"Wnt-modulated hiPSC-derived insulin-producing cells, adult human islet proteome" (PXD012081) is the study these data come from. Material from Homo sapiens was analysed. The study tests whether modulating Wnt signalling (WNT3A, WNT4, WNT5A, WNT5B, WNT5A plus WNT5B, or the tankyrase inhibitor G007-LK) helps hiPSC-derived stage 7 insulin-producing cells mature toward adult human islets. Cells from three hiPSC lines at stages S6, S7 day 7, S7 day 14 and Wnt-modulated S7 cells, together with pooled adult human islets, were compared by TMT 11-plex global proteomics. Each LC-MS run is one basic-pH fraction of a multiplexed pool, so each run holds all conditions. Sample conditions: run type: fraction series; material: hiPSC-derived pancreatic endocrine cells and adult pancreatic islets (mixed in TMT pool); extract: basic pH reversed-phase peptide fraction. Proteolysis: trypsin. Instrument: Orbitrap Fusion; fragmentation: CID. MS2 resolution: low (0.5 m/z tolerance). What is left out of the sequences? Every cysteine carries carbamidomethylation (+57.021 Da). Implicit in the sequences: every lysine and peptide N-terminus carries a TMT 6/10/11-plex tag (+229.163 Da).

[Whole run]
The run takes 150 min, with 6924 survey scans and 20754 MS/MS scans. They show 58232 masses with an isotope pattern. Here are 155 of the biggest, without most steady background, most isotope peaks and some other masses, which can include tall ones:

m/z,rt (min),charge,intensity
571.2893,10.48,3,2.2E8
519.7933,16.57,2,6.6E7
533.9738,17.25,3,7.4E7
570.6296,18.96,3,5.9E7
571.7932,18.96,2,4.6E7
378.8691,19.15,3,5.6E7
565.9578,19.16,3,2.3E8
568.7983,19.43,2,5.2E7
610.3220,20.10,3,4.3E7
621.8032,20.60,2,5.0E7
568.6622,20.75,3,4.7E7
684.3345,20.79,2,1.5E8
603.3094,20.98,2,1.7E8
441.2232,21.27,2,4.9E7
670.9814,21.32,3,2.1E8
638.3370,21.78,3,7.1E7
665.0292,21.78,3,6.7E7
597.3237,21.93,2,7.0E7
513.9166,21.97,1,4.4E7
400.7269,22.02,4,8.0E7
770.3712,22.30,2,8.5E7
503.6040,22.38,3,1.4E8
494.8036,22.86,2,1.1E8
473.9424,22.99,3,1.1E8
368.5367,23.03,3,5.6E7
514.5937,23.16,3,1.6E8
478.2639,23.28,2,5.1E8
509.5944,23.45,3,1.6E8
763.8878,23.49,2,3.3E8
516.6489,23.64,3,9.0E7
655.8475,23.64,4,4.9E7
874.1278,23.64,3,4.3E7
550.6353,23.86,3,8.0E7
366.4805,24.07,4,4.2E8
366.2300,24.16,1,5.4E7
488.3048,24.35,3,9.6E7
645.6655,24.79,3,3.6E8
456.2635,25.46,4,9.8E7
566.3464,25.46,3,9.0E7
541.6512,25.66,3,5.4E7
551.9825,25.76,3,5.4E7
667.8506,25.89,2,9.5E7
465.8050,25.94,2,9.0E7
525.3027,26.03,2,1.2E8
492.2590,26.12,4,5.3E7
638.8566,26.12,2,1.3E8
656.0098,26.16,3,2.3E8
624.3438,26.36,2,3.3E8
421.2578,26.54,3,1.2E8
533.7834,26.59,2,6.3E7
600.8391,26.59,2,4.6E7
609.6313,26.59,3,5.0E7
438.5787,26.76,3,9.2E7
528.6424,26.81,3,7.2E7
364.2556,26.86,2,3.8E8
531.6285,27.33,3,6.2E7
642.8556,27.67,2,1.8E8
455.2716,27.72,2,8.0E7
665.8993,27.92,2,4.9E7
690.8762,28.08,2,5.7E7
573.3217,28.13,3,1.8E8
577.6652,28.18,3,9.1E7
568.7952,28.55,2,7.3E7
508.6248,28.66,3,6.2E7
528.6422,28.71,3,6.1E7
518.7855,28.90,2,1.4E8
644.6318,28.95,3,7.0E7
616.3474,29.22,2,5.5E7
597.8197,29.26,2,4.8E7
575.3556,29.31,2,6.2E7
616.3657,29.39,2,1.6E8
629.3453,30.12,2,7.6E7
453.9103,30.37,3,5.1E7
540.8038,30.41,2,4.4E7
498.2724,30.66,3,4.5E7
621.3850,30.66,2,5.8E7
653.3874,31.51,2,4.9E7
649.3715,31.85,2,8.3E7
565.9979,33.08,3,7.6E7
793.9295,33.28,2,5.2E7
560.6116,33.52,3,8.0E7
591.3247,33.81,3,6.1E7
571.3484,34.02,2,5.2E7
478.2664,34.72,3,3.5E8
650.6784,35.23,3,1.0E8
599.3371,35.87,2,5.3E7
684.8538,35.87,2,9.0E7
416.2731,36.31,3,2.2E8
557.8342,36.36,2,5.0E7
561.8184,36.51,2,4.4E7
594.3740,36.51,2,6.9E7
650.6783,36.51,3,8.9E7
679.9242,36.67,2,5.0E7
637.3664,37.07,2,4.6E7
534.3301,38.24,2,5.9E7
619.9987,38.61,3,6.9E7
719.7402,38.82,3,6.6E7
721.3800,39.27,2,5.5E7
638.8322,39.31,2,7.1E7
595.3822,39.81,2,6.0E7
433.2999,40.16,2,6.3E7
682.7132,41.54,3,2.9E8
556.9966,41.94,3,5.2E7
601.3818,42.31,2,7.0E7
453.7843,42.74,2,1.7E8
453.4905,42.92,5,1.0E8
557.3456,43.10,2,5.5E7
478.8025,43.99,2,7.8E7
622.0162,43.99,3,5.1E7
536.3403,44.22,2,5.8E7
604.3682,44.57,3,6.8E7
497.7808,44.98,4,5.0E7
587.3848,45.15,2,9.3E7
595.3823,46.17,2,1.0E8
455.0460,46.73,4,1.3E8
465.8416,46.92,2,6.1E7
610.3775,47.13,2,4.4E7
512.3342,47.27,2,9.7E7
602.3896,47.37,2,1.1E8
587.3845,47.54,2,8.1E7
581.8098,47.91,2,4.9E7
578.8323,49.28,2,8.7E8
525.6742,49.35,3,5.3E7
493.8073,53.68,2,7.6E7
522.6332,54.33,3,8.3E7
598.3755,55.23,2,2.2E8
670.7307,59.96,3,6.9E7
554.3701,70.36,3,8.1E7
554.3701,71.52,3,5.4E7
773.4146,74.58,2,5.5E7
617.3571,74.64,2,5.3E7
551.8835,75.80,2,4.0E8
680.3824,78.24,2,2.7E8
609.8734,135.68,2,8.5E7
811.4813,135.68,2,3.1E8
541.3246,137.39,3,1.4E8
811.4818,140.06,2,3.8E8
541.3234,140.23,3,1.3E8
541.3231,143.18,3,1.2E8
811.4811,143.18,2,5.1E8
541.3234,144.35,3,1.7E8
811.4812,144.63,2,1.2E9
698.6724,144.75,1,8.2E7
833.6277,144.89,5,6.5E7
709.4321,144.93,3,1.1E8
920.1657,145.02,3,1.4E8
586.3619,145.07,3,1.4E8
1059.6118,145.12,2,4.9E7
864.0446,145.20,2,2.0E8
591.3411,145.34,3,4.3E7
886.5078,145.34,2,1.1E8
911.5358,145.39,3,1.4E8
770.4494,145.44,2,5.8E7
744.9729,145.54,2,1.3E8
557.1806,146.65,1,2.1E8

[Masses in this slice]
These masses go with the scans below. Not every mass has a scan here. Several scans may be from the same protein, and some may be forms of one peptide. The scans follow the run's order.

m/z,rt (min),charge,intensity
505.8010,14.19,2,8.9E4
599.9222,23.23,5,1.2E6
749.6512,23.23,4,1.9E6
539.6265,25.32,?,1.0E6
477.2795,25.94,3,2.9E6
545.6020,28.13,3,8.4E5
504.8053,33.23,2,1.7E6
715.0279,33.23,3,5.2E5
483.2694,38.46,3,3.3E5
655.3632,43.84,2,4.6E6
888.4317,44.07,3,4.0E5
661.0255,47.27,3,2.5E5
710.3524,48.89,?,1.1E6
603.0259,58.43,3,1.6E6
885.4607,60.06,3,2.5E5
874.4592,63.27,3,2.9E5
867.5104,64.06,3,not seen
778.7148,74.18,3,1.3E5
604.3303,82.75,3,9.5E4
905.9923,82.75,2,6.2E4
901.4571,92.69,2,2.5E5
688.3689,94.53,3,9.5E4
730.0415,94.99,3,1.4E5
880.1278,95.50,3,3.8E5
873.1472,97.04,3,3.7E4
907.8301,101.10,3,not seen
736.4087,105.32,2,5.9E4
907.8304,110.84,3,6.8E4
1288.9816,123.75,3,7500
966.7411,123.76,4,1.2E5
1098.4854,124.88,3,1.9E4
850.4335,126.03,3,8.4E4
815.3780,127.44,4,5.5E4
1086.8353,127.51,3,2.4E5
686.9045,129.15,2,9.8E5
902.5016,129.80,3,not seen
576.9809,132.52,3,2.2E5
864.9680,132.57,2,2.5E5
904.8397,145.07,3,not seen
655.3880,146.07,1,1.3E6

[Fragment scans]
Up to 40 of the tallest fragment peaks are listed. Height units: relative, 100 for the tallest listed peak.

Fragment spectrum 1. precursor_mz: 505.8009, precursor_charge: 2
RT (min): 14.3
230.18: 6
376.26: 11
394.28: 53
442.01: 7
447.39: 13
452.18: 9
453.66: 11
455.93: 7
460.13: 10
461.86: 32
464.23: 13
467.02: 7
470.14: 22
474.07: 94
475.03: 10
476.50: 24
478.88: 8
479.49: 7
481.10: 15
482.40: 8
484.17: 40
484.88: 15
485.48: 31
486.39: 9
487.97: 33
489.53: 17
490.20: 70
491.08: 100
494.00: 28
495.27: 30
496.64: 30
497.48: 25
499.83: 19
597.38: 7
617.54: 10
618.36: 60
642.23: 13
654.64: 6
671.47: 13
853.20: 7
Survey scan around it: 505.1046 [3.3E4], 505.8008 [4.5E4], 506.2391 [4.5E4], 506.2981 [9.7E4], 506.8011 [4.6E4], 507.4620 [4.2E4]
Possible peptides:
1. GGAVQPPR [0.90]
Fragment annotation:
642.23 b5
496.64 precursor-H2O 2+

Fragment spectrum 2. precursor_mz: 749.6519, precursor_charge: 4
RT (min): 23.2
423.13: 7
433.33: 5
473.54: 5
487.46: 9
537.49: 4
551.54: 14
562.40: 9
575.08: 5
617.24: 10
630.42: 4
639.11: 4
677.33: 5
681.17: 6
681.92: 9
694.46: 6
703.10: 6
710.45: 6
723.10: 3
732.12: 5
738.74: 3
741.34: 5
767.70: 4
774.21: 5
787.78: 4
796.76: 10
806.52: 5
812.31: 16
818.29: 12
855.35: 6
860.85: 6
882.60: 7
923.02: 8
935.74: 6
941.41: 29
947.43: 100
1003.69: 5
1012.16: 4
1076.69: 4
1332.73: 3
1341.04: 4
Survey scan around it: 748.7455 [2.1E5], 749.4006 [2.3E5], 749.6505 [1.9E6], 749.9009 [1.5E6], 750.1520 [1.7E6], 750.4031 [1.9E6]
Possible peptides:
1. KQEEQMETEQQNKDEGK [0.99]
Fragment annotation:
433.33 y2 +GK
562.40 y3 +E
677.33 y4 +D
575.08 y6 2+ +NK
639.11 y7 2+ +Q
703.10 y8 2+ +Q
767.70 y9 2+ +E
818.29 y10 2+ +T
882.60 y11 2+ +E
1012.16 y13 2+ +QM
1076.69 y14 2+ +E
487.46 b4 2+
551.54 b5 2+ +Q
617.24 b6 2+ +M
732.12 b8 2+ +ET
796.76 b9 2+ +E
812.31 b14 3+

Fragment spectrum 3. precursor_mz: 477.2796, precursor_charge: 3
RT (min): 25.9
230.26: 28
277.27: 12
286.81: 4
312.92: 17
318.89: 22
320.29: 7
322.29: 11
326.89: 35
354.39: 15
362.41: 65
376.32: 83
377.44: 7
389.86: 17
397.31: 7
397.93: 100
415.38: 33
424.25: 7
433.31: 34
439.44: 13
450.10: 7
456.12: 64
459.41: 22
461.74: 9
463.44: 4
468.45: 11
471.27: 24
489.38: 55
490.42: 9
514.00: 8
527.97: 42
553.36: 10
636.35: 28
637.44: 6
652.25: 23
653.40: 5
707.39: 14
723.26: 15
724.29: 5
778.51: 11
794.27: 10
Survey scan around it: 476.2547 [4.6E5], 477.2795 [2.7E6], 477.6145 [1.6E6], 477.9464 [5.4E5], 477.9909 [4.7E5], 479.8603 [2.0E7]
Possible peptides:
1. GHEVAAM(ox)LK [0.99]
Fragment annotation:
376.32 y1 +K
489.38 y2 +L
636.35 y3 +M(ox)
318.89 y3 2+
707.39 y4 +A
354.39 y4 2+
778.51 y5 +A
389.86 y5 2+
439.44 y6 2+ +V
424.25 b2 +GH
553.36 b3 +E
277.27 b3 2+
652.25 b4 +V
326.89 b4 2+
723.26 b5 +A
362.41 b5 2+
794.27 b6 +A
397.93 b6 2+
527.97 b8 2+ +M(ox)L
377.44 y1 13C
490.42 y2 13C
637.44 y3 13C
653.40 b4 13C
724.29 b5 13C

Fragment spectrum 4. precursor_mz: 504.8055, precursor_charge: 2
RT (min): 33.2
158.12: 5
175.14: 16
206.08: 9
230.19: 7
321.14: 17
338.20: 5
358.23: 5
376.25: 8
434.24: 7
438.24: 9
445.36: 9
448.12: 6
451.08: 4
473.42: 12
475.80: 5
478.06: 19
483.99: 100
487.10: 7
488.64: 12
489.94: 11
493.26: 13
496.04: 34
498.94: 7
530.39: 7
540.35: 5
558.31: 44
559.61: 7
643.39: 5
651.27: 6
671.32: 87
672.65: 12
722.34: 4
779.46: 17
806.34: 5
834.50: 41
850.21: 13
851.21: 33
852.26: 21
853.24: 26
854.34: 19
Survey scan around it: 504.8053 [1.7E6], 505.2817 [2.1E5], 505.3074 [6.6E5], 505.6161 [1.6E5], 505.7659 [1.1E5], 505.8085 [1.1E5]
Possible peptides:
1. GASLIYR [0.80]
2. GASLLYR [0.20]
The sequence fits with Ile and with Leu.
Fragment annotation for the first candidate:
175.14 y1 +R
338.20 y2 +Y
651.27 y5 +SLI
722.34 y6 +A
358.23 b2 +GA
445.36 b3 +S
558.31 b4 +L
671.32 b5 +I
834.50 b6 +Y
158.12 y1-NH3
321.14 y2-NH3
434.24 y3-NH3
540.35 b4-H2O
530.39 a4
643.39 a5
496.04 precursor-H2O 2+

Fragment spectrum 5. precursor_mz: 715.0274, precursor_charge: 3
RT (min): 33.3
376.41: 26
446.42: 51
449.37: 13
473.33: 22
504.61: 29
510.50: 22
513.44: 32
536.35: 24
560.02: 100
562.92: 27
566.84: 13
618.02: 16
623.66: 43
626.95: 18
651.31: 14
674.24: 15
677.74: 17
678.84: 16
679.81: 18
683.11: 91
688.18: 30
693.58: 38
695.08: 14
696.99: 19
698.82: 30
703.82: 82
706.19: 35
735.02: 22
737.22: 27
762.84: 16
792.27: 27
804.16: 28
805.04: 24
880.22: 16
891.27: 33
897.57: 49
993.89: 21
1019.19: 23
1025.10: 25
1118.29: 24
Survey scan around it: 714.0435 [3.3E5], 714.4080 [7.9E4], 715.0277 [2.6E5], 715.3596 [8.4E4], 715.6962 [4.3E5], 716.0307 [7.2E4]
Possible peptides:
1. M(ox)VTSAGVQVQCNSCK [0.99]
Fragment annotation:
536.35 y2 +CK
737.22 y4 +NS
1025.10 y6 +QC
562.92 y7 2+ +V
626.95 y8 2+ +Q
792.27 b6
891.27 b7 +V
446.42 b7 2+
510.50 b8 2+ +Q
1118.29 b9 +V
560.02 b9 2+
623.66 b10 2+ +Q
703.82 b11 2+ +C
804.16 b13 2+ +NS
880.22 y5-NH3

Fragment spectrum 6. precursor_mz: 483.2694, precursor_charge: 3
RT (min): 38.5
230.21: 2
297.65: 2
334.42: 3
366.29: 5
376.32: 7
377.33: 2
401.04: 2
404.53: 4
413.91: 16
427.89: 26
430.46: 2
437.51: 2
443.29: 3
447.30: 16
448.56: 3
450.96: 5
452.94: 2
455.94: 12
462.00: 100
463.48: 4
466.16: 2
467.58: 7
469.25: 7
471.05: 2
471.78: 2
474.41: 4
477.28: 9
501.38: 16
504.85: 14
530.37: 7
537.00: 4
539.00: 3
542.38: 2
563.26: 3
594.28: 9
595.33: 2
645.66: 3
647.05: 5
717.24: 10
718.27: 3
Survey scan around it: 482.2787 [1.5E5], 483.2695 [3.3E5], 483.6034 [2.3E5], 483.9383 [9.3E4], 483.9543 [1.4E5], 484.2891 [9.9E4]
Possible peptides:
1. WFPGHM(ox)AK [0.99]
Fragment annotation:
376.32 y1 +K
447.30 y2 +A
594.28 y3 +M(ox)
297.65 y3 2+
366.29 y4 2+ +H
443.29 y6 2+ +PG
563.26 b2 +WF
717.24 b4 +PG
427.89 b5 2+ +H
501.38 b6 2+ +M(ox)
477.28 precursor-H2O 3+
377.33 y1 13C
595.33 y3 13C
718.27 b4 13C

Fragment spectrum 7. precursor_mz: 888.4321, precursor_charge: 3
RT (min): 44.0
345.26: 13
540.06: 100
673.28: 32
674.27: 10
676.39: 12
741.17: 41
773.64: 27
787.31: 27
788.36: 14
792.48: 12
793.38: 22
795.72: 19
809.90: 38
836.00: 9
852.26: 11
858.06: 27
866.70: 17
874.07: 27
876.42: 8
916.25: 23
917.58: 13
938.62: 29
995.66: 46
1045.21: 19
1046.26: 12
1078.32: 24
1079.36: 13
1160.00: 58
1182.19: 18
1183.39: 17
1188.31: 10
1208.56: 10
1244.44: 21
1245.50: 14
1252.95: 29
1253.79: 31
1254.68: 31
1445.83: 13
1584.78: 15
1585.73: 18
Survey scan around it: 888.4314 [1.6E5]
Possible peptides:
1. DGFKGDLCEHEENPCQLR selected as M+1 [0.95]
Fragment annotation:
673.28 y5
787.31 y6 +N
916.25 y7 +E
1045.21 y8 +E
1182.19 y9 +H
1160.00 y17 2+
773.64 y17 3+
345.26 b1 +D
1078.32 b6
676.39 b8 2+ +LC
741.17 b9 2+ +E
809.90 b10 2+ +H
874.07 b11 2+ +E
938.62 b12 2+ +E
995.66 b13 2+ +N
1188.31 b16 2+ +PCQ
1244.44 b17 2+ +L
540.06 b10 3+ or b6 2+
792.48 b16 3+ or y12 2+
674.27 y5 13C
788.36 y6 13C
1046.26 y8 13C
1079.36 b6 13C
1183.39 y9 13C

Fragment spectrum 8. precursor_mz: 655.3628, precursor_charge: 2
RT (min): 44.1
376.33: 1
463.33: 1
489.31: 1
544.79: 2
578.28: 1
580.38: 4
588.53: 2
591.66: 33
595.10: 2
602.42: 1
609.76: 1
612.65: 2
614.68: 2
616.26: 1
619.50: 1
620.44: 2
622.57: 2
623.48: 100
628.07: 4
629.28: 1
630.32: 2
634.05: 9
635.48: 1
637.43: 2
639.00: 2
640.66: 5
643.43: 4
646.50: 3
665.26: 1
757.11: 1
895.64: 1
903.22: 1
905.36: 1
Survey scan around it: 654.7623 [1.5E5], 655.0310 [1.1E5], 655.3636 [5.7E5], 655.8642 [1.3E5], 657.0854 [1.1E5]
Possible peptides:
1. M(ox)SVLNM(ox)VVR [0.60]
Fragment annotation:
634.05 y5
646.50 precursor-H2O 2+

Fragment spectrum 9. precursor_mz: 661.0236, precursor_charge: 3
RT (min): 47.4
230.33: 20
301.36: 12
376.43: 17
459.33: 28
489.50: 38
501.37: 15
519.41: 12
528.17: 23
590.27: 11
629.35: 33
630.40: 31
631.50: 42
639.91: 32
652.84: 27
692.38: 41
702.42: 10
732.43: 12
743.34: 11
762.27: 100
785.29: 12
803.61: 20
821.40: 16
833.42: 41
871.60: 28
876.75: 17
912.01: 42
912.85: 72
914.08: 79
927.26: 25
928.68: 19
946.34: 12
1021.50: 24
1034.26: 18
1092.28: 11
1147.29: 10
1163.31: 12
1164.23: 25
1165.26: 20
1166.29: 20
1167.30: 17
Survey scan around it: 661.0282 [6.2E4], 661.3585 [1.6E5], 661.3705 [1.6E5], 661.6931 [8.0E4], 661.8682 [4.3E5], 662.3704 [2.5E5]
Possible peptides:
1. NDYYIRPQYYK [0.85]
Fragment annotation:
376.43 y1 +K
702.42 y3 +YY
762.27 y9 2+
459.33 b2 +ND
230.33 b2 2+
785.29 b4 +YY
528.17 b6 2+ +IR
803.61 b10 2+
631.50 b8-H2O 2+

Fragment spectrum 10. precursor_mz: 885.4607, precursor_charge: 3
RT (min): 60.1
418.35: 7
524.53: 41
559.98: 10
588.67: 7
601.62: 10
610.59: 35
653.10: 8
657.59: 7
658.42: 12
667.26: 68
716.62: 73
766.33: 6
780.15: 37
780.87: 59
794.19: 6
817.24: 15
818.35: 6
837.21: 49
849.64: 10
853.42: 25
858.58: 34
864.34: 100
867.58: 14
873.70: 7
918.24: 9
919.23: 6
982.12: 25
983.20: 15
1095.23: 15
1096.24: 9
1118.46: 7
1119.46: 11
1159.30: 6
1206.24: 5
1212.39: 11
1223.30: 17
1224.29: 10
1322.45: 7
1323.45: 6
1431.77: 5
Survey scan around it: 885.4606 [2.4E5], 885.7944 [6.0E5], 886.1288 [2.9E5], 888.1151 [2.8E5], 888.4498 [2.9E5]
Possible peptides:
1. KACNDATLVQITSNM(ox)DSVGR [0.99]
Fragment annotation:
794.19 y7
982.12 y9 +TS
1095.23 y10 +I
1223.30 y11 +Q
1322.45 y12 +V
658.42 b2 +KA
524.53 b5 2+ +CND
1118.46 b6 +A
559.98 b6 2+
610.59 b7 2+ +T
667.26 b8 2+ +L
1431.77 b9 +V
716.62 b9 2+
780.87 b10 2+ +Q
837.21 b11 2+ +I
1119.46 b16 2+
1212.39 b18 2+ +SV
1206.24 y11-NH3
653.10 y12-NH3 2+ or y12-H2O 2+
983.20 y9 13C
1096.24 y10 13C
1224.29 y11 13C
1323.45 y12 13C

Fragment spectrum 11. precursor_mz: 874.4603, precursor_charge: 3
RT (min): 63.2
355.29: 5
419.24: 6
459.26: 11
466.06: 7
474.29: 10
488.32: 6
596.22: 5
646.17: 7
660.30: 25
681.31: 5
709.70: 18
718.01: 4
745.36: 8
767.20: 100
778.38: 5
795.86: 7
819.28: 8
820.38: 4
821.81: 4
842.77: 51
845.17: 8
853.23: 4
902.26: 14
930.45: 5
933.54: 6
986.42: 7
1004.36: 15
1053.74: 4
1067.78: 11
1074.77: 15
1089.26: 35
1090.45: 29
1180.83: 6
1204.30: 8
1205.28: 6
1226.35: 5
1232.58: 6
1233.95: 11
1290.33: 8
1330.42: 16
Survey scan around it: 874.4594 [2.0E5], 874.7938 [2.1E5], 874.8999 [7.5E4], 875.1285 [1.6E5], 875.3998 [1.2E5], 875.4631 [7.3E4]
Possible peptides:
1. EDVKPYQVN(deam)GVNPAYPESR [0.90]
Fragment annotation:
488.32 y4
819.28 y7 +PAY
933.54 y8 +N
1089.26 y10 +GV
1204.30 y11 +N(deam)
1074.77 y17 2+
474.29 b2 +ED
930.45 b4 +VK
660.30 b7 2+ +PYQ
709.70 b8 2+ +V
767.20 b9 2+ +N(deam)
845.17 b11 2+ +GV
902.26 b12 2+ +N
1067.78 b15 2+ +PAY
1180.83 b17 2+ +PE
820.38 y7 13C
1090.45 y10 13C
1205.28 y11 13C

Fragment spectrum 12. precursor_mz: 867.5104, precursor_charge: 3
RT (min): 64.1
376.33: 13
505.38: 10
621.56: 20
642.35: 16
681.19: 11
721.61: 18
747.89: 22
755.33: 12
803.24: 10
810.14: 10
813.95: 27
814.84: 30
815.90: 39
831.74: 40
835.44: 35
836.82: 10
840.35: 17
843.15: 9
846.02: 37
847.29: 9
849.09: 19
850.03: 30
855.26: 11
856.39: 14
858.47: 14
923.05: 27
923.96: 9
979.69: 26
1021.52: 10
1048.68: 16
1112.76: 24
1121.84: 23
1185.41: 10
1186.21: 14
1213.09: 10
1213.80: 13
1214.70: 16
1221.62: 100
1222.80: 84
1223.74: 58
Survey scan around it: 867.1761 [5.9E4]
Possible peptides:
1. EAELKEAEKELHEK selected as M+1 [0.99]
Fragment annotation:
376.33 y1 +K
505.38 y2 +E
642.35 y3 +H
755.33 y4 +L
621.56 y6 2+ +KE
721.61 y8 2+ +AE
1021.52 y11 2+ +LKE
681.19 y11 3+
747.89 y13 3+ +AE
858.47 b9 2+
923.05 b10 2+ +E
979.69 b11 2+ +L

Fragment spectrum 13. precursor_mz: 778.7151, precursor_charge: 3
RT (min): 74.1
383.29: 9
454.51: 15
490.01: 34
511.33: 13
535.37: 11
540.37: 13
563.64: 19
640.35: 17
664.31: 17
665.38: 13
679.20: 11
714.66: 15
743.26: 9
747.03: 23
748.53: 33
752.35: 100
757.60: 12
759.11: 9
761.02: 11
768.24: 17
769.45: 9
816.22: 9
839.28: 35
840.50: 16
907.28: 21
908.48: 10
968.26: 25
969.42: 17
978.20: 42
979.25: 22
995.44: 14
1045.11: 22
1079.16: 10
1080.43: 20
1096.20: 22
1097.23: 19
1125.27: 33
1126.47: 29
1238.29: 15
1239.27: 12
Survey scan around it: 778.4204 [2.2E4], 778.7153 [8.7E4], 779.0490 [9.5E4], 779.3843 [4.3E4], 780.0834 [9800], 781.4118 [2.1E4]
Possible peptides:
1. FSAEQDAFLQEAQEQHAR [0.99]
Fragment annotation:
383.29 y3 +HAR
511.33 y4 +Q
640.35 y5 +E
768.24 y6 +Q
839.28 y7 +A
968.26 y8 +E
1096.20 y9 +Q
679.20 y11 2+ +FL
714.66 y12 2+ +A
664.31 b4
907.28 b6 +QD
978.20 b7 +A
1125.27 b8 +F
1238.29 b9 +L
748.53 b11 2+ +QE
1045.11 b16 2+
1080.43 b17 2+ +A
969.42 y8 13C
1097.23 y9 13C
1239.27 b9 13C

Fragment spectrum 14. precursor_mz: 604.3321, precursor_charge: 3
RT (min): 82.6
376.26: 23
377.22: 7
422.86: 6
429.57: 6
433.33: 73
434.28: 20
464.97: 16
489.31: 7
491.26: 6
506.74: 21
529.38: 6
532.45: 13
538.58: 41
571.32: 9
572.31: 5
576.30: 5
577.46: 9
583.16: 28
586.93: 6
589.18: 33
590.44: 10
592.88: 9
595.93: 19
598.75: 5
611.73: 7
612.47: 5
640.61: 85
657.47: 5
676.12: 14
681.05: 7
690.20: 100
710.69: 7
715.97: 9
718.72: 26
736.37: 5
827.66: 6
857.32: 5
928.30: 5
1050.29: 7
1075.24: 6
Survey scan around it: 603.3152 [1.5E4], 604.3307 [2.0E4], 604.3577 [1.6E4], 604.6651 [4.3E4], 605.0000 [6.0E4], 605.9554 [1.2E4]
Possible peptides:
1. IGEQAEAM(ox)FGVGK [0.99]
Fragment annotation:
376.26 y1 +K
433.33 y2 +G
532.45 y3 +V
589.18 y4 +G
736.37 y5 +F
657.47 b4
857.32 b6 +AE
928.30 b7 +A
464.97 b7 2+
538.58 b8 2+ +M(ox)
611.73 b9 2+ +F
640.61 b10 2+ +G
690.20 b11 2+ +V
718.72 b12 2+ +G
571.32 y4-H2O
681.05 b11-H2O 2+
377.22 y1 13C
434.28 y2 13C

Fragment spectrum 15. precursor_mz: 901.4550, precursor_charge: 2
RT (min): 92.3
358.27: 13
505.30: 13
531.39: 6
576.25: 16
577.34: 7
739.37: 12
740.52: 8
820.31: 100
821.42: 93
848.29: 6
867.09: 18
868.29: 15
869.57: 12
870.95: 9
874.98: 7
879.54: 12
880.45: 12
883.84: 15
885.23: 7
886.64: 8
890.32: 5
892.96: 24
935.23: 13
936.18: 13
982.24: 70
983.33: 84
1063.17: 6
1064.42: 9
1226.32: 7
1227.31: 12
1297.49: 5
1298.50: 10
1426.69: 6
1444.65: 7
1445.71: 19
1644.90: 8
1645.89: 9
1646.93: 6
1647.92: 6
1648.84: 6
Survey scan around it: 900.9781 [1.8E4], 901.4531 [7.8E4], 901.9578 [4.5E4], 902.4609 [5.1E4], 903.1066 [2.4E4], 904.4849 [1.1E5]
Possible peptides:
1. QFAYQN(deam)SWGLTTR [0.98]
Fragment annotation:
820.31 y7
935.23 y8 +N(deam)
1226.32 y10 +YQ
1297.49 y11 +A
1444.65 y12 +F
358.27 b1 +Q
505.30 b2 +F
576.25 b3 +A
739.37 b4 +Y
867.09 b5 +Q
982.24 b6 +N(deam)
1426.69 y12-H2O
577.34 b3 13C

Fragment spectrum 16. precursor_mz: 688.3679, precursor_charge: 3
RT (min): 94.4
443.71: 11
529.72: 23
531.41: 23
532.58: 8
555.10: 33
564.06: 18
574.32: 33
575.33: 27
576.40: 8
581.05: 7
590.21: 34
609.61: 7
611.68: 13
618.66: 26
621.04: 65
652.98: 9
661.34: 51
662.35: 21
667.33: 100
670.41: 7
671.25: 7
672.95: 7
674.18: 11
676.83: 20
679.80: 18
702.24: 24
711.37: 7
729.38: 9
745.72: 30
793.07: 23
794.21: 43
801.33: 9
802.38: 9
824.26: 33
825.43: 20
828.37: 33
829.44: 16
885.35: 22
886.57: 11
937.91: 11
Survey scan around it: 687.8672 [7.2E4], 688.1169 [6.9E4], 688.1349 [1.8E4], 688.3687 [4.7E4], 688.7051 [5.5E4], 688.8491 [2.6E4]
Possible peptides:
1. TSLPTVGPSGLYSPSTNR [0.90]
Fragment annotation:
574.32 y5
661.34 y6 +S
824.26 y7 +Y
590.21 y11 2+
618.66 y12 2+ +G
531.41 b3 +TSL
729.38 b5 +PT
828.37 b6 +V
885.35 b7 +G
564.06 b10 2+ +PSG
702.24 b12 2+ +LY
745.72 b13 2+ +S
794.21 b14 2+ +P
711.37 b5-H2O
555.10 b10-H2O 2+
532.58 b3 13C
662.35 y6 13C
825.43 y7 13C
829.44 b6 13C

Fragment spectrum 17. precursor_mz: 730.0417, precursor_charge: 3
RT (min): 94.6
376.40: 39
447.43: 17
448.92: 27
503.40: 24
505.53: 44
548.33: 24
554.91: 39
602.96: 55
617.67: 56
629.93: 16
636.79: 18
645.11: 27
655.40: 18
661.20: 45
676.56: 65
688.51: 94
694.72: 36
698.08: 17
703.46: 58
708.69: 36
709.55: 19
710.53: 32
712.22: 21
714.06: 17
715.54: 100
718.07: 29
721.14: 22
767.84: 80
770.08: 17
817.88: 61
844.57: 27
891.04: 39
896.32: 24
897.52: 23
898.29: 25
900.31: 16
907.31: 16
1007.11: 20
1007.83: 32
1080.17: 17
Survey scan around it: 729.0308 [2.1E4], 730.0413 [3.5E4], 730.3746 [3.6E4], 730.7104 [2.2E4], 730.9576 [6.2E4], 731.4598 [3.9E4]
Possible peptides:
1. IPQQAELVDEDAM(ox)SQIR [0.90]
Fragment annotation:
503.40 y4
554.91 b8 2+
770.08 b12 2+
1007.83 b16 2+

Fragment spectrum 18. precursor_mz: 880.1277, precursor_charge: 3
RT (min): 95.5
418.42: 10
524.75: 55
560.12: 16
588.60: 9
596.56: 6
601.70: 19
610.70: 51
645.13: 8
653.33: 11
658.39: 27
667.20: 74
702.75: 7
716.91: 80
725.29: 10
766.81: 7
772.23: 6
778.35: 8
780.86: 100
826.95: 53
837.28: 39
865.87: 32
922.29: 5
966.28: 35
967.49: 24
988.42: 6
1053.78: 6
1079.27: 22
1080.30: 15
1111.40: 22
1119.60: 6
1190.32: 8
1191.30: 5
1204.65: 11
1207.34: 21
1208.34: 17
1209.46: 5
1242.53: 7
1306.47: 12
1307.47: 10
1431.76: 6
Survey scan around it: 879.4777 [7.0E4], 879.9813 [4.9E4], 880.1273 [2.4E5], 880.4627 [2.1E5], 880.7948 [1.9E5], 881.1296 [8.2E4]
Relative to scan 10, this peptide measures about 16.00 Da lighter. Shared peaks include scan 10's b2, b5 2+, b6 2+, b7 2+, b8 2+, b9, b10 2+ and b11 2+. Shifted by that mass, divided by the ion's charge: scan 10's b16 2+ to 1111.40, y7 to 778.35, y9 to 966.28, y10 to 1079.27, y11 to 1207.34.
Possible peptides:
1. KACNDATLVQITSNMDSVGR [0.99]
Fragment annotation:
778.35 y7
966.28 y9 +TS
1079.27 y10 +I
1207.34 y11 +Q
1306.47 y12 +V
658.39 b2 +KA
524.75 b5 2+ +CND
560.12 b6 2+ +A
610.70 b7 2+ +T
667.20 b8 2+ +L
1431.76 b9 +V
780.86 b10 2+ +Q
837.28 b11 2+ +I
988.42 b14 2+ +TSN
1053.78 b15 2+ +M
1111.40 b16 2+ +D
645.13 y12-NH3 2+ or y12-H2O 2+
1080.30 y10 13C
1208.34 y11 13C
1307.47 y12 13C

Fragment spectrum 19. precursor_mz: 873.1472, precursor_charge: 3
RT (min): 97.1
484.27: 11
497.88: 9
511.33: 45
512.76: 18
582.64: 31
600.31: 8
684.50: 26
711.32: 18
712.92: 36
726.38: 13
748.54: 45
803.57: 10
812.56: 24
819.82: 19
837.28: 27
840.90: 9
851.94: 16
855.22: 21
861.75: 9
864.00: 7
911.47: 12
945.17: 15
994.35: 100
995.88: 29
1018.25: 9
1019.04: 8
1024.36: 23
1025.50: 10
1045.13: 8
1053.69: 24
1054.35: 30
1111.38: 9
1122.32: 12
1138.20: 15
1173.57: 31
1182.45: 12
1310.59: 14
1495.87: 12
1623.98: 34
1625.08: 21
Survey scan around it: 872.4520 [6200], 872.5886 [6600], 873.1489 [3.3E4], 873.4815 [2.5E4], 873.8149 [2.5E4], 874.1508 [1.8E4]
Possible peptides:
1. ILAAQGQLSAQGGAQPSVEAPAAPR [0.99]
Fragment annotation:
511.33 y5
711.32 y7 +EA
994.35 y10 +PSV
497.88 y10 2+
1122.32 y11 +Q
726.38 b5
911.47 b7 +GQ
1024.36 b8 +L
512.76 b8 2+
1111.38 b9 +S
1182.45 b10 +A
1310.59 b11 +Q
684.50 b12 2+ +G
712.92 b13 2+ +G
1495.87 b14 +A
748.54 b14 2+
1623.98 b15 +Q
812.56 b15 2+
1054.35 b20 2+
1173.57 b23 2+ +PAA
803.57 b15-H2O 2+
851.94 b16-H2O 2+
945.17 b18-H2O 2+
1045.13 b20-H2O 2+
1138.20 y24 2+ or b22 2+
1025.50 b8 13C
1625.08 b15 13C

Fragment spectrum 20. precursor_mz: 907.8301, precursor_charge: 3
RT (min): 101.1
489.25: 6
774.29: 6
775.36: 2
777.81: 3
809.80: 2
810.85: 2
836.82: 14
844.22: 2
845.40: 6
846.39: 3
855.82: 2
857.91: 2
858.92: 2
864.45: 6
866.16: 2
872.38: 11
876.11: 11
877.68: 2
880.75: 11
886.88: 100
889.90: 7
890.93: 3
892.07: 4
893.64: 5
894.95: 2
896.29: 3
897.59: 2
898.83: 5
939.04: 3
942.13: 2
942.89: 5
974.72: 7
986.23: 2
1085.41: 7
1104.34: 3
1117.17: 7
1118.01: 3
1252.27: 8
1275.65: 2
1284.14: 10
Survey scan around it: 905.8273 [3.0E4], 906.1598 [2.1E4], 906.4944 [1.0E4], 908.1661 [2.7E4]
Possible peptides:
1. SGDLGDM(ox)EPLKGTTPLMQK [0.90]
Fragment annotation:
845.40 y5
836.82 y11 2+
974.72 y13 2+ +M(ox)E
1117.17 y16 2+ +LGD
489.25 b3 +SGD
774.29 b6 +LGD
939.04 b14 2+
775.36 b6 13C
846.39 y5 13C

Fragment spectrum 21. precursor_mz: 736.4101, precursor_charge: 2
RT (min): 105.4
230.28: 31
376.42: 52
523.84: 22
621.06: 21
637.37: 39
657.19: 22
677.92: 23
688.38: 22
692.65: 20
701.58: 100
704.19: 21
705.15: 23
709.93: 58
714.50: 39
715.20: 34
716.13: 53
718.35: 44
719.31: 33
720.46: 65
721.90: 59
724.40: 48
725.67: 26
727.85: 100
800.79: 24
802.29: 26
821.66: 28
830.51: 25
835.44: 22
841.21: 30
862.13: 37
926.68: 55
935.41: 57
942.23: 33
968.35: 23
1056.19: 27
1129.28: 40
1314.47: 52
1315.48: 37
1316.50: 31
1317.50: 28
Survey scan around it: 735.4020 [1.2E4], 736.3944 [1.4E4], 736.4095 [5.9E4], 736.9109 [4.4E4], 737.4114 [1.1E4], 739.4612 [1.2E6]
Possible peptides:
1. WNTGFGGFK [0.99]
Fragment annotation:
376.42 y1 +K
637.37 y4 +GGF
841.21 y6 +GF
942.23 y7 +T
1056.19 y8 +N
688.38 b4
835.44 b5 +F

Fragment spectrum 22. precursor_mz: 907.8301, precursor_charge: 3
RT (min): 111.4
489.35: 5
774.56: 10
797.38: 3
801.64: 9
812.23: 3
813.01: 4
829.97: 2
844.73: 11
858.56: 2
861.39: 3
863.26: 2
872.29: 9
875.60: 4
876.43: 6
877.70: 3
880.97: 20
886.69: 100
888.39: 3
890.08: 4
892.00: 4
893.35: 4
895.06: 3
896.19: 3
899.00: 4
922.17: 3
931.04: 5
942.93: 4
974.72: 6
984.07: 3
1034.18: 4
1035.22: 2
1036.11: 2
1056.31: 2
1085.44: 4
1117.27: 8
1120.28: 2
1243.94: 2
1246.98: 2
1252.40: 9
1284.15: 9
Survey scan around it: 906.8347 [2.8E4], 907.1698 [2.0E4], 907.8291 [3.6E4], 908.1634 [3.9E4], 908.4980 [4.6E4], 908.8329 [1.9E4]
The same precursor as scan 20, but 10 min later. A modification may sit on another residue here, which would move the fragments between the two sites. The peaks in common include that scan's b3, b6, y13 2+ and y16 2+.
Possible peptides:
1. SGDLGDMEPLKGTTPLM(ox)QK [0.90]
Fragment annotation:
844.73 y11 2+
974.72 y13 2+ +ME
1117.27 y16 2+ +LGD
489.35 b3 +SGD
774.56 b6 +LGD
801.64 b11 2+
829.97 b12 2+ +G
880.97 b13 2+ +T
931.04 b14 2+ +T

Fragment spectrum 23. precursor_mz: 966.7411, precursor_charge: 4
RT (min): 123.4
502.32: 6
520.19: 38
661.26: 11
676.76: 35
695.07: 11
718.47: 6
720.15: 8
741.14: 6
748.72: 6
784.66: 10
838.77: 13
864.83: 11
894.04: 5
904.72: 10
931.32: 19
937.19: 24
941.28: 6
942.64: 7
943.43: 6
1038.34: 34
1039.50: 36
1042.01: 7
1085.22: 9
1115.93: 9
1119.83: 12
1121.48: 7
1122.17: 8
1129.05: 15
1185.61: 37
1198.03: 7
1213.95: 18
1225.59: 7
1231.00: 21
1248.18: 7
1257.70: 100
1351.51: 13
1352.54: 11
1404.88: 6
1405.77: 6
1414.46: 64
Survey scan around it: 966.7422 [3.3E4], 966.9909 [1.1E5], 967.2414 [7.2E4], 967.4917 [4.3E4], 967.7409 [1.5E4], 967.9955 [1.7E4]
Possible peptides:
1. TYEQIKVDENENCSSLGSPSEPPQTLDLVR [0.90]
Fragment annotation:
502.32 y4
941.28 y8
1038.34 y9 +P
520.19 y9 2+
1351.51 y12 +PSE
676.76 y12 2+
661.26 b7 2+
718.47 b8 2+ +D
904.72 b11 2+ +ENE
1085.22 b14 2+ +NCS
1213.95 b17 2+ +SLG
1248.18 b18-H2O 2+
1119.83 b15-NH3 2+ or b15-H2O 2+
1352.54 y12 13C

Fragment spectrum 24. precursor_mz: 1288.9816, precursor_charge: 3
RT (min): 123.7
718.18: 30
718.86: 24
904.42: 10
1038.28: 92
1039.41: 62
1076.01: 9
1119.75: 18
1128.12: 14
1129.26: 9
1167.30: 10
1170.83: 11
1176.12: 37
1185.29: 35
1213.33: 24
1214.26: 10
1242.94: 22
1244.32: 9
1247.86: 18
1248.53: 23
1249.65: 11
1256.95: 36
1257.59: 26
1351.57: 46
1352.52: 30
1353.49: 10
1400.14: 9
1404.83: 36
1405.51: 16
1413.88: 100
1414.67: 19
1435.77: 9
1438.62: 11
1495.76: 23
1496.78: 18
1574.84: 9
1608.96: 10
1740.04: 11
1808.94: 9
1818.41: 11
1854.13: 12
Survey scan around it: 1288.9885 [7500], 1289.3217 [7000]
Possible peptides:
1. TYEQIKVDENENCSSLGSPSEPPQTLDLVR selected as M+1 [0.45]
2. TYEQIKVDENEN(deam)CSSLGSPSEPPQTLDLVR [0.20]
3. TYEQIKVDEN(deam)ENCSSLGSPSEPPQTLDLVR [0.15]
Fragment annotation for the first candidate:
1038.28 y9
1167.30 y10 +E
1351.57 y12 +PS
1438.62 y13 +S
1495.76 y14 +G
1608.96 y15 +L
1435.77 b8
718.18 b8 2+
904.42 b11 2+ +ENE
1185.29 b16 2+
1213.33 b17 2+ +G
1256.95 b18 2+ +S
1413.88 b21 2+ +PSE
1574.84 b24 2+ +PPQ
1176.12 b16-H2O 2+
1404.83 b21-H2O 2+
1248.53 b18-NH3 2+ or b18-H2O 2+
1039.41 y9 13C
1352.52 y12 13C
1496.78 y14 13C

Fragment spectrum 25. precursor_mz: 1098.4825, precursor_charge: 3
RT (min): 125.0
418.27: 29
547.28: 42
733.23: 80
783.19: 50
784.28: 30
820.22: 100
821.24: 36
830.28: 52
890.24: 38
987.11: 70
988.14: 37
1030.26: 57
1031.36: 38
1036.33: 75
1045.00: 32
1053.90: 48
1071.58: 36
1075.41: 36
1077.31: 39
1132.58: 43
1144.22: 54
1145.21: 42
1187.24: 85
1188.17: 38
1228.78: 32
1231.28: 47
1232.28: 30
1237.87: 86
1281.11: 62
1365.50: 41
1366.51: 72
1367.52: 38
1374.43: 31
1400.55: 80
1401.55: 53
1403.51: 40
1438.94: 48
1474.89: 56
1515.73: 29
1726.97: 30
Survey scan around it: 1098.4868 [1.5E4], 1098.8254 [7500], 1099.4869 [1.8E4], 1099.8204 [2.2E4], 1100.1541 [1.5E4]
Possible peptides:
1. M(ox)M(ox)CVGFLSGGVDSCQGDSGGPLSSVEADGR [0.90]
Fragment annotation:
418.27 y4
547.28 y5 +E
733.23 y7 +SV
820.22 y8 +S
1030.26 y10 +PL
1144.22 y12 +GG
1231.28 y13 +S
1403.51 y15 +GD
890.24 y18 2+ +SCQ
1053.90 y22 2+
783.19 b4
987.11 b6 +GF
1187.24 b8 +LS
1400.55 b11 +GGV
1515.73 b12 +D
1075.41 b18 2+
1132.58 b20 2+ +GG
1237.87 b22 2+ +PL
1281.11 b23 2+ +S
1374.43 b25 2+ +SV
1438.94 b26 2+ +E
784.28 b4 13C
821.24 y8 13C
988.14 b6 13C
1031.36 y10 13C
1145.21 y12 13C
1188.17 b8 13C
1232.28 y13 13C
1401.55 b11 13C

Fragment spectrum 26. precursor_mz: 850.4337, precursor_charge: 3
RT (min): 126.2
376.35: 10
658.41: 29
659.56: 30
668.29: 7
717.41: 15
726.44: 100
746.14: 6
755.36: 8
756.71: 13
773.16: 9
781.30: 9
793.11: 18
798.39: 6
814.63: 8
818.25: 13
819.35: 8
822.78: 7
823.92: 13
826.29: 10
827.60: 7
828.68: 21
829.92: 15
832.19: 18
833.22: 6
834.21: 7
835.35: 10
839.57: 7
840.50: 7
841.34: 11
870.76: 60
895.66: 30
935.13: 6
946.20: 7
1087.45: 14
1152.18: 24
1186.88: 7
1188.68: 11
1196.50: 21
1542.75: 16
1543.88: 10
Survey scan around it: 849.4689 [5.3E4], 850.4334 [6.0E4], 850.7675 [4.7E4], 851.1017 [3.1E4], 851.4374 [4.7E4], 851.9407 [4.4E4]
Possible peptides:
1. FYQINPEEYEHPNPWK [0.99]
Fragment annotation:
376.35 y1 +K
659.56 y3 +PW
870.76 y5 +PN
668.29 b3 +FYQ
781.30 b4 +I
895.66 b5 +N
1542.75 b10
946.20 b13 2+ +HPN
755.36 y4-H2O
1087.45 y15 2+ or b15 2+
1543.88 b10 13C

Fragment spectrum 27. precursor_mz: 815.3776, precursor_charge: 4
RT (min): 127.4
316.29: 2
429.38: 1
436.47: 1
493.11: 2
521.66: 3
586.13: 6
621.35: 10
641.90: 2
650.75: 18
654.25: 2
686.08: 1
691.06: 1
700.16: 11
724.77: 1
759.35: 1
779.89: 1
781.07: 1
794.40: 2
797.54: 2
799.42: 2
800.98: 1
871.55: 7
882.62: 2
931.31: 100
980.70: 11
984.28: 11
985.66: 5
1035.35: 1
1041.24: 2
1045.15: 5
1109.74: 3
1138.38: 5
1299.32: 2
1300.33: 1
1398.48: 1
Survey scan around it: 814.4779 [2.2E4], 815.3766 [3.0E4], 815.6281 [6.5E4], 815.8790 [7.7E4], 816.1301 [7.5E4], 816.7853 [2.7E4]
Possible peptides:
1. SYEDM(ox)IGEEVPSDQYYWAPLAQHER [0.90]
Fragment annotation:
931.31 y15 2+
621.35 y15 3+
980.70 y16 2+ +V
1045.15 y17 2+ +E
1109.74 y18 2+ +E
1138.38 y19 2+ +G
984.28 b6
1041.24 b7 +G
650.75 b9 2+ +EE
1398.48 b10 +V
700.16 b10 2+
985.66 b15-H2O 2+

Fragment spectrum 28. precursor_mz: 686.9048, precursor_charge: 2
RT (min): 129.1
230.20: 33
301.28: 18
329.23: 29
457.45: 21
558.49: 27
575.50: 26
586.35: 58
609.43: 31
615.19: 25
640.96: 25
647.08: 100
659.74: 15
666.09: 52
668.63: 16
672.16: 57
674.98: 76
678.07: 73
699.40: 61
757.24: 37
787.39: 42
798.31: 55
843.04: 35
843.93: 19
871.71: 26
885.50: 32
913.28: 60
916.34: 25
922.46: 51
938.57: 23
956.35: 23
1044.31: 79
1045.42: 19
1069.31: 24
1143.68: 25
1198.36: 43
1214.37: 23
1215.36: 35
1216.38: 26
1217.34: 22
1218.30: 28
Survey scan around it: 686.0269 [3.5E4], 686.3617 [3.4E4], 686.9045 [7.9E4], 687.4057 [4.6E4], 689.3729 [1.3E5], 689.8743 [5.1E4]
Possible peptides:
1. VQELVSALER [0.99]
Fragment annotation:
575.50 y5
787.39 y7 +LV
916.34 y8 +E
1044.31 y9 +Q
329.23 b1 +V
457.45 b2 +Q
586.35 b3 +E
699.40 b4 +L
798.31 b5 +V
885.50 b6 +S
956.35 b7 +A
938.57 b7-H2O
301.28 a1
558.49 a3
678.07 precursor-H2O 2+
1045.42 y9 13C

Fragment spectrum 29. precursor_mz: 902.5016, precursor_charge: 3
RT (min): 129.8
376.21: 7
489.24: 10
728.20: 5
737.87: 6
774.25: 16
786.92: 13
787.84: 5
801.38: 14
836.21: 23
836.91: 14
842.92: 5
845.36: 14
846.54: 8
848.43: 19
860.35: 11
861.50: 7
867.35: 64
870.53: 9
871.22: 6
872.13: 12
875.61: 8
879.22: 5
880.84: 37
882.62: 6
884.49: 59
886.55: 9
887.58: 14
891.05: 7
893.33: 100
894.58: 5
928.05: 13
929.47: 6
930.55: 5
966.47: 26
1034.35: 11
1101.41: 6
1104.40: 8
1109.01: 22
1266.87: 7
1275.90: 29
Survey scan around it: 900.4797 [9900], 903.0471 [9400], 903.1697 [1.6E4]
Relative to scan 20, this peptide measures about 15.99 Da lighter. The peaks in common include that scan's b3, b6 and y5. Moved by the same mass, divided by the ion's charge: that scan's y13 2+ to 966.47, y16 2+ to 1109.01.
Possible peptides:
1. SGDLGDMEPLKGTTPLMQK [0.99]
Fragment annotation:
376.21 y1 +K
845.36 y5
1104.40 y8 +GTT
836.21 y11 2+ +PLK
966.47 y13 2+ +ME
1109.01 y16 2+ +LGD
489.24 b3 +SGD
774.25 b6 +LGD
1034.35 b8 +ME
801.38 b11 2+ +PLK
880.84 b13 2+ +GT
1101.41 b17 2+
929.47 y6-NH3
846.54 y5 13C

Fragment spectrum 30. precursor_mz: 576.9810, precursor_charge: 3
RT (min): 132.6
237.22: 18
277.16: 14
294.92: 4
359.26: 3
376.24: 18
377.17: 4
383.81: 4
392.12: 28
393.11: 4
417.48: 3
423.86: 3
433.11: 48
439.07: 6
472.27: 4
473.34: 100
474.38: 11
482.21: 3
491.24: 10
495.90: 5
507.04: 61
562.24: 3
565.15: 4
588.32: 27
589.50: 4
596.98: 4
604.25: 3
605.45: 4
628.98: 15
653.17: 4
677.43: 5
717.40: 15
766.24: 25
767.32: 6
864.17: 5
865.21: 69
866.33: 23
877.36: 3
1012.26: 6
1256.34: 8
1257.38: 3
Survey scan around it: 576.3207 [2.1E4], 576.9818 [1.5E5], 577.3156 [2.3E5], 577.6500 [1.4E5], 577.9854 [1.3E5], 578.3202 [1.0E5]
Possible peptides:
1. M(ox)FEIVFEDPK [0.99]
Fragment annotation:
376.24 y1 +K
473.34 y2 +P
237.22 y2 2+
588.32 y3 +D
717.40 y4 +E
482.21 y6 2+ +VF
653.17 b3 +M(ox)FE
766.24 b4 +I
865.21 b5 +V
1012.26 b6 +F
507.04 b6 2+
1256.34 b8 +ED
628.98 b8 2+
562.24 b7-H2O 2+
433.11 b5 2+ or y5 2+
474.38 y2 13C
589.50 y3 13C
767.32 b4 13C
866.33 b5 13C
1257.38 b8 13C

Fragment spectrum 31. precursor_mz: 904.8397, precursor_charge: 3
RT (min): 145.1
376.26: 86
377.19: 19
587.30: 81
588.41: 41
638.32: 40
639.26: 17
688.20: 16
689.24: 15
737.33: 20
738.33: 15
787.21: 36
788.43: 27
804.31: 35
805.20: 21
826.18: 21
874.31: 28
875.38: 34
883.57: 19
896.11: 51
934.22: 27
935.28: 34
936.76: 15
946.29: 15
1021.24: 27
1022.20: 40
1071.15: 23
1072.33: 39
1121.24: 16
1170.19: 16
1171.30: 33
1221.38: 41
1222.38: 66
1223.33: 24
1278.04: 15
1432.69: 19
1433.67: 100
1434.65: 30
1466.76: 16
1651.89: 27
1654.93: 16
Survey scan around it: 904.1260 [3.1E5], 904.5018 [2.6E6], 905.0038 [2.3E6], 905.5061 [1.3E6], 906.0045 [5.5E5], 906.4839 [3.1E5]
Possible peptides: no peptide assigned

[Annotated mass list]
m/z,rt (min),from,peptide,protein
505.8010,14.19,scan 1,GGAVQPPR,RALBP1
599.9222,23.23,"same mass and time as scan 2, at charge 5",KQEEQMETEQQNKDEGK,PSIP1
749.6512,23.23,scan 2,KQEEQMETEQQNKDEGK,PSIP1
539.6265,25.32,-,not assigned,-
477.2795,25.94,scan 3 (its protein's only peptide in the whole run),GHEVAAM(ox)LK,KIAA0319L (rests on one peptide)
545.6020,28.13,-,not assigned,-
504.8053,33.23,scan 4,GASLIYR (I or L uncertain),REEP3 (or a close relative)
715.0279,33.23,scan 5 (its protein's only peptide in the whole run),M(ox)VTSAGVQVQCNSCK,ZMYM4 (rests on one peptide)
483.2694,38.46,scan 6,WFPGHM(ox)AK,MTG1
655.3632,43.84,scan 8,M(ox)SVLNM(ox)VVR (uncertain),"TSR1, if the peptide is right"
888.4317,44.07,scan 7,DGFKGDLCEHEENPCQLR selected as M+1,HSPG2
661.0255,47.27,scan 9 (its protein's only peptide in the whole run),NDYYIRPQYYK,DIAPH2 (rests on one peptide)
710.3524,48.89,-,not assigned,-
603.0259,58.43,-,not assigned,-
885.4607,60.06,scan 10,KACNDATLVQITSNM(ox)DSVGR,GNB4
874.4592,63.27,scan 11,EDVKPYQVN(deam)GVNPAYPESR,ETS1
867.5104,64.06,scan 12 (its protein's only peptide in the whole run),EAELKEAEKELHEK selected as M+1,SEPTIN6 (or a close relative) (rests on one peptide)
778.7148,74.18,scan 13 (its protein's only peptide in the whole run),FSAEQDAFLQEAQEQHAR,PCNT (rests on one peptide)
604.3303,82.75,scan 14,IGEQAEAM(ox)FGVGK,ITPR3
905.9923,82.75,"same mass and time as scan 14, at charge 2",IGEQAEAM(ox)FGVGK,ITPR3
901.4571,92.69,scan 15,QFAYQN(deam)SWGLTTR,EPRS1
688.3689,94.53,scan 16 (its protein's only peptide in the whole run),TSLPTVGPSGLYSPSTNR,ATF7IP (rests on one peptide)
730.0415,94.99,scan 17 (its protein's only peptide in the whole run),IPQQAELVDEDAM(ox)SQIR,KATNB1 (rests on one peptide)
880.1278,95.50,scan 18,KACNDATLVQITSNMDSVGR,GNB4
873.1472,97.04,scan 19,ILAAQGQLSAQGGAQPSVEAPAAPR,SLC25A22
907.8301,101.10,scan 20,SGDLGDM(ox)EPLKGTTPLMQK,a variant or close relative of CTNND1
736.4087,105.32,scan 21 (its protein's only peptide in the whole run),WNTGFGGFK,SENP5 (rests on one peptide)
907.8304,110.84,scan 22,SGDLGDMEPLKGTTPLM(ox)QK,a variant or close relative of CTNND1
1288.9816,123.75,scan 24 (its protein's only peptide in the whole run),TYEQIKVDENENCSSLGSPSEPPQTLDLVR selected as M+1 (only a guess),"RPRD1A, if the peptide is right (rests on one peptide)"
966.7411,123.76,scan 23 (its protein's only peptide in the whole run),TYEQIKVDENENCSSLGSPSEPPQTLDLVR,RPRD1A (rests on one peptide)
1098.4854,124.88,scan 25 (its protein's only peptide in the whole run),M(ox)M(ox)CVGFLSGGVDSCQGDSGGPLSSVEADGR,ST14 (rests on one peptide)
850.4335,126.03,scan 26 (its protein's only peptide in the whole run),FYQINPEEYEHPNPWK,FBXO11 (rests on one peptide)
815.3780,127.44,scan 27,SYEDM(ox)IGEEVPSDQYYWAPLAQHER,CTNND1
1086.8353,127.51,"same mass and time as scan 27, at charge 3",SYEDM(ox)IGEEVPSDQYYWAPLAQHER,CTNND1
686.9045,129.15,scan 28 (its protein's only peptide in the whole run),VQELVSALER,MCC (rests on one peptide)
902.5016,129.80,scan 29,SGDLGDMEPLKGTTPLMQK,a variant or close relative of CTNND1
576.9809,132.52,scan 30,M(ox)FEIVFEDPK,EPRS1
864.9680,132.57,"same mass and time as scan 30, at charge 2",M(ox)FEIVFEDPK,EPRS1
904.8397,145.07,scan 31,not assigned,-
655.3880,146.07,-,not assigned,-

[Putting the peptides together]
- Scans 15 and 30: 2 peptides of Bifunctional glutamate/proline--tRNA ligase (EPRS1, P07814). These scans cover residues 1251-1260 and 1266-1278 of its 1512 residues.
- Scans 20, 22, 27 and 29: 2 peptides of Catenin delta-1 (CTNND1, O60716) or of its close relatives.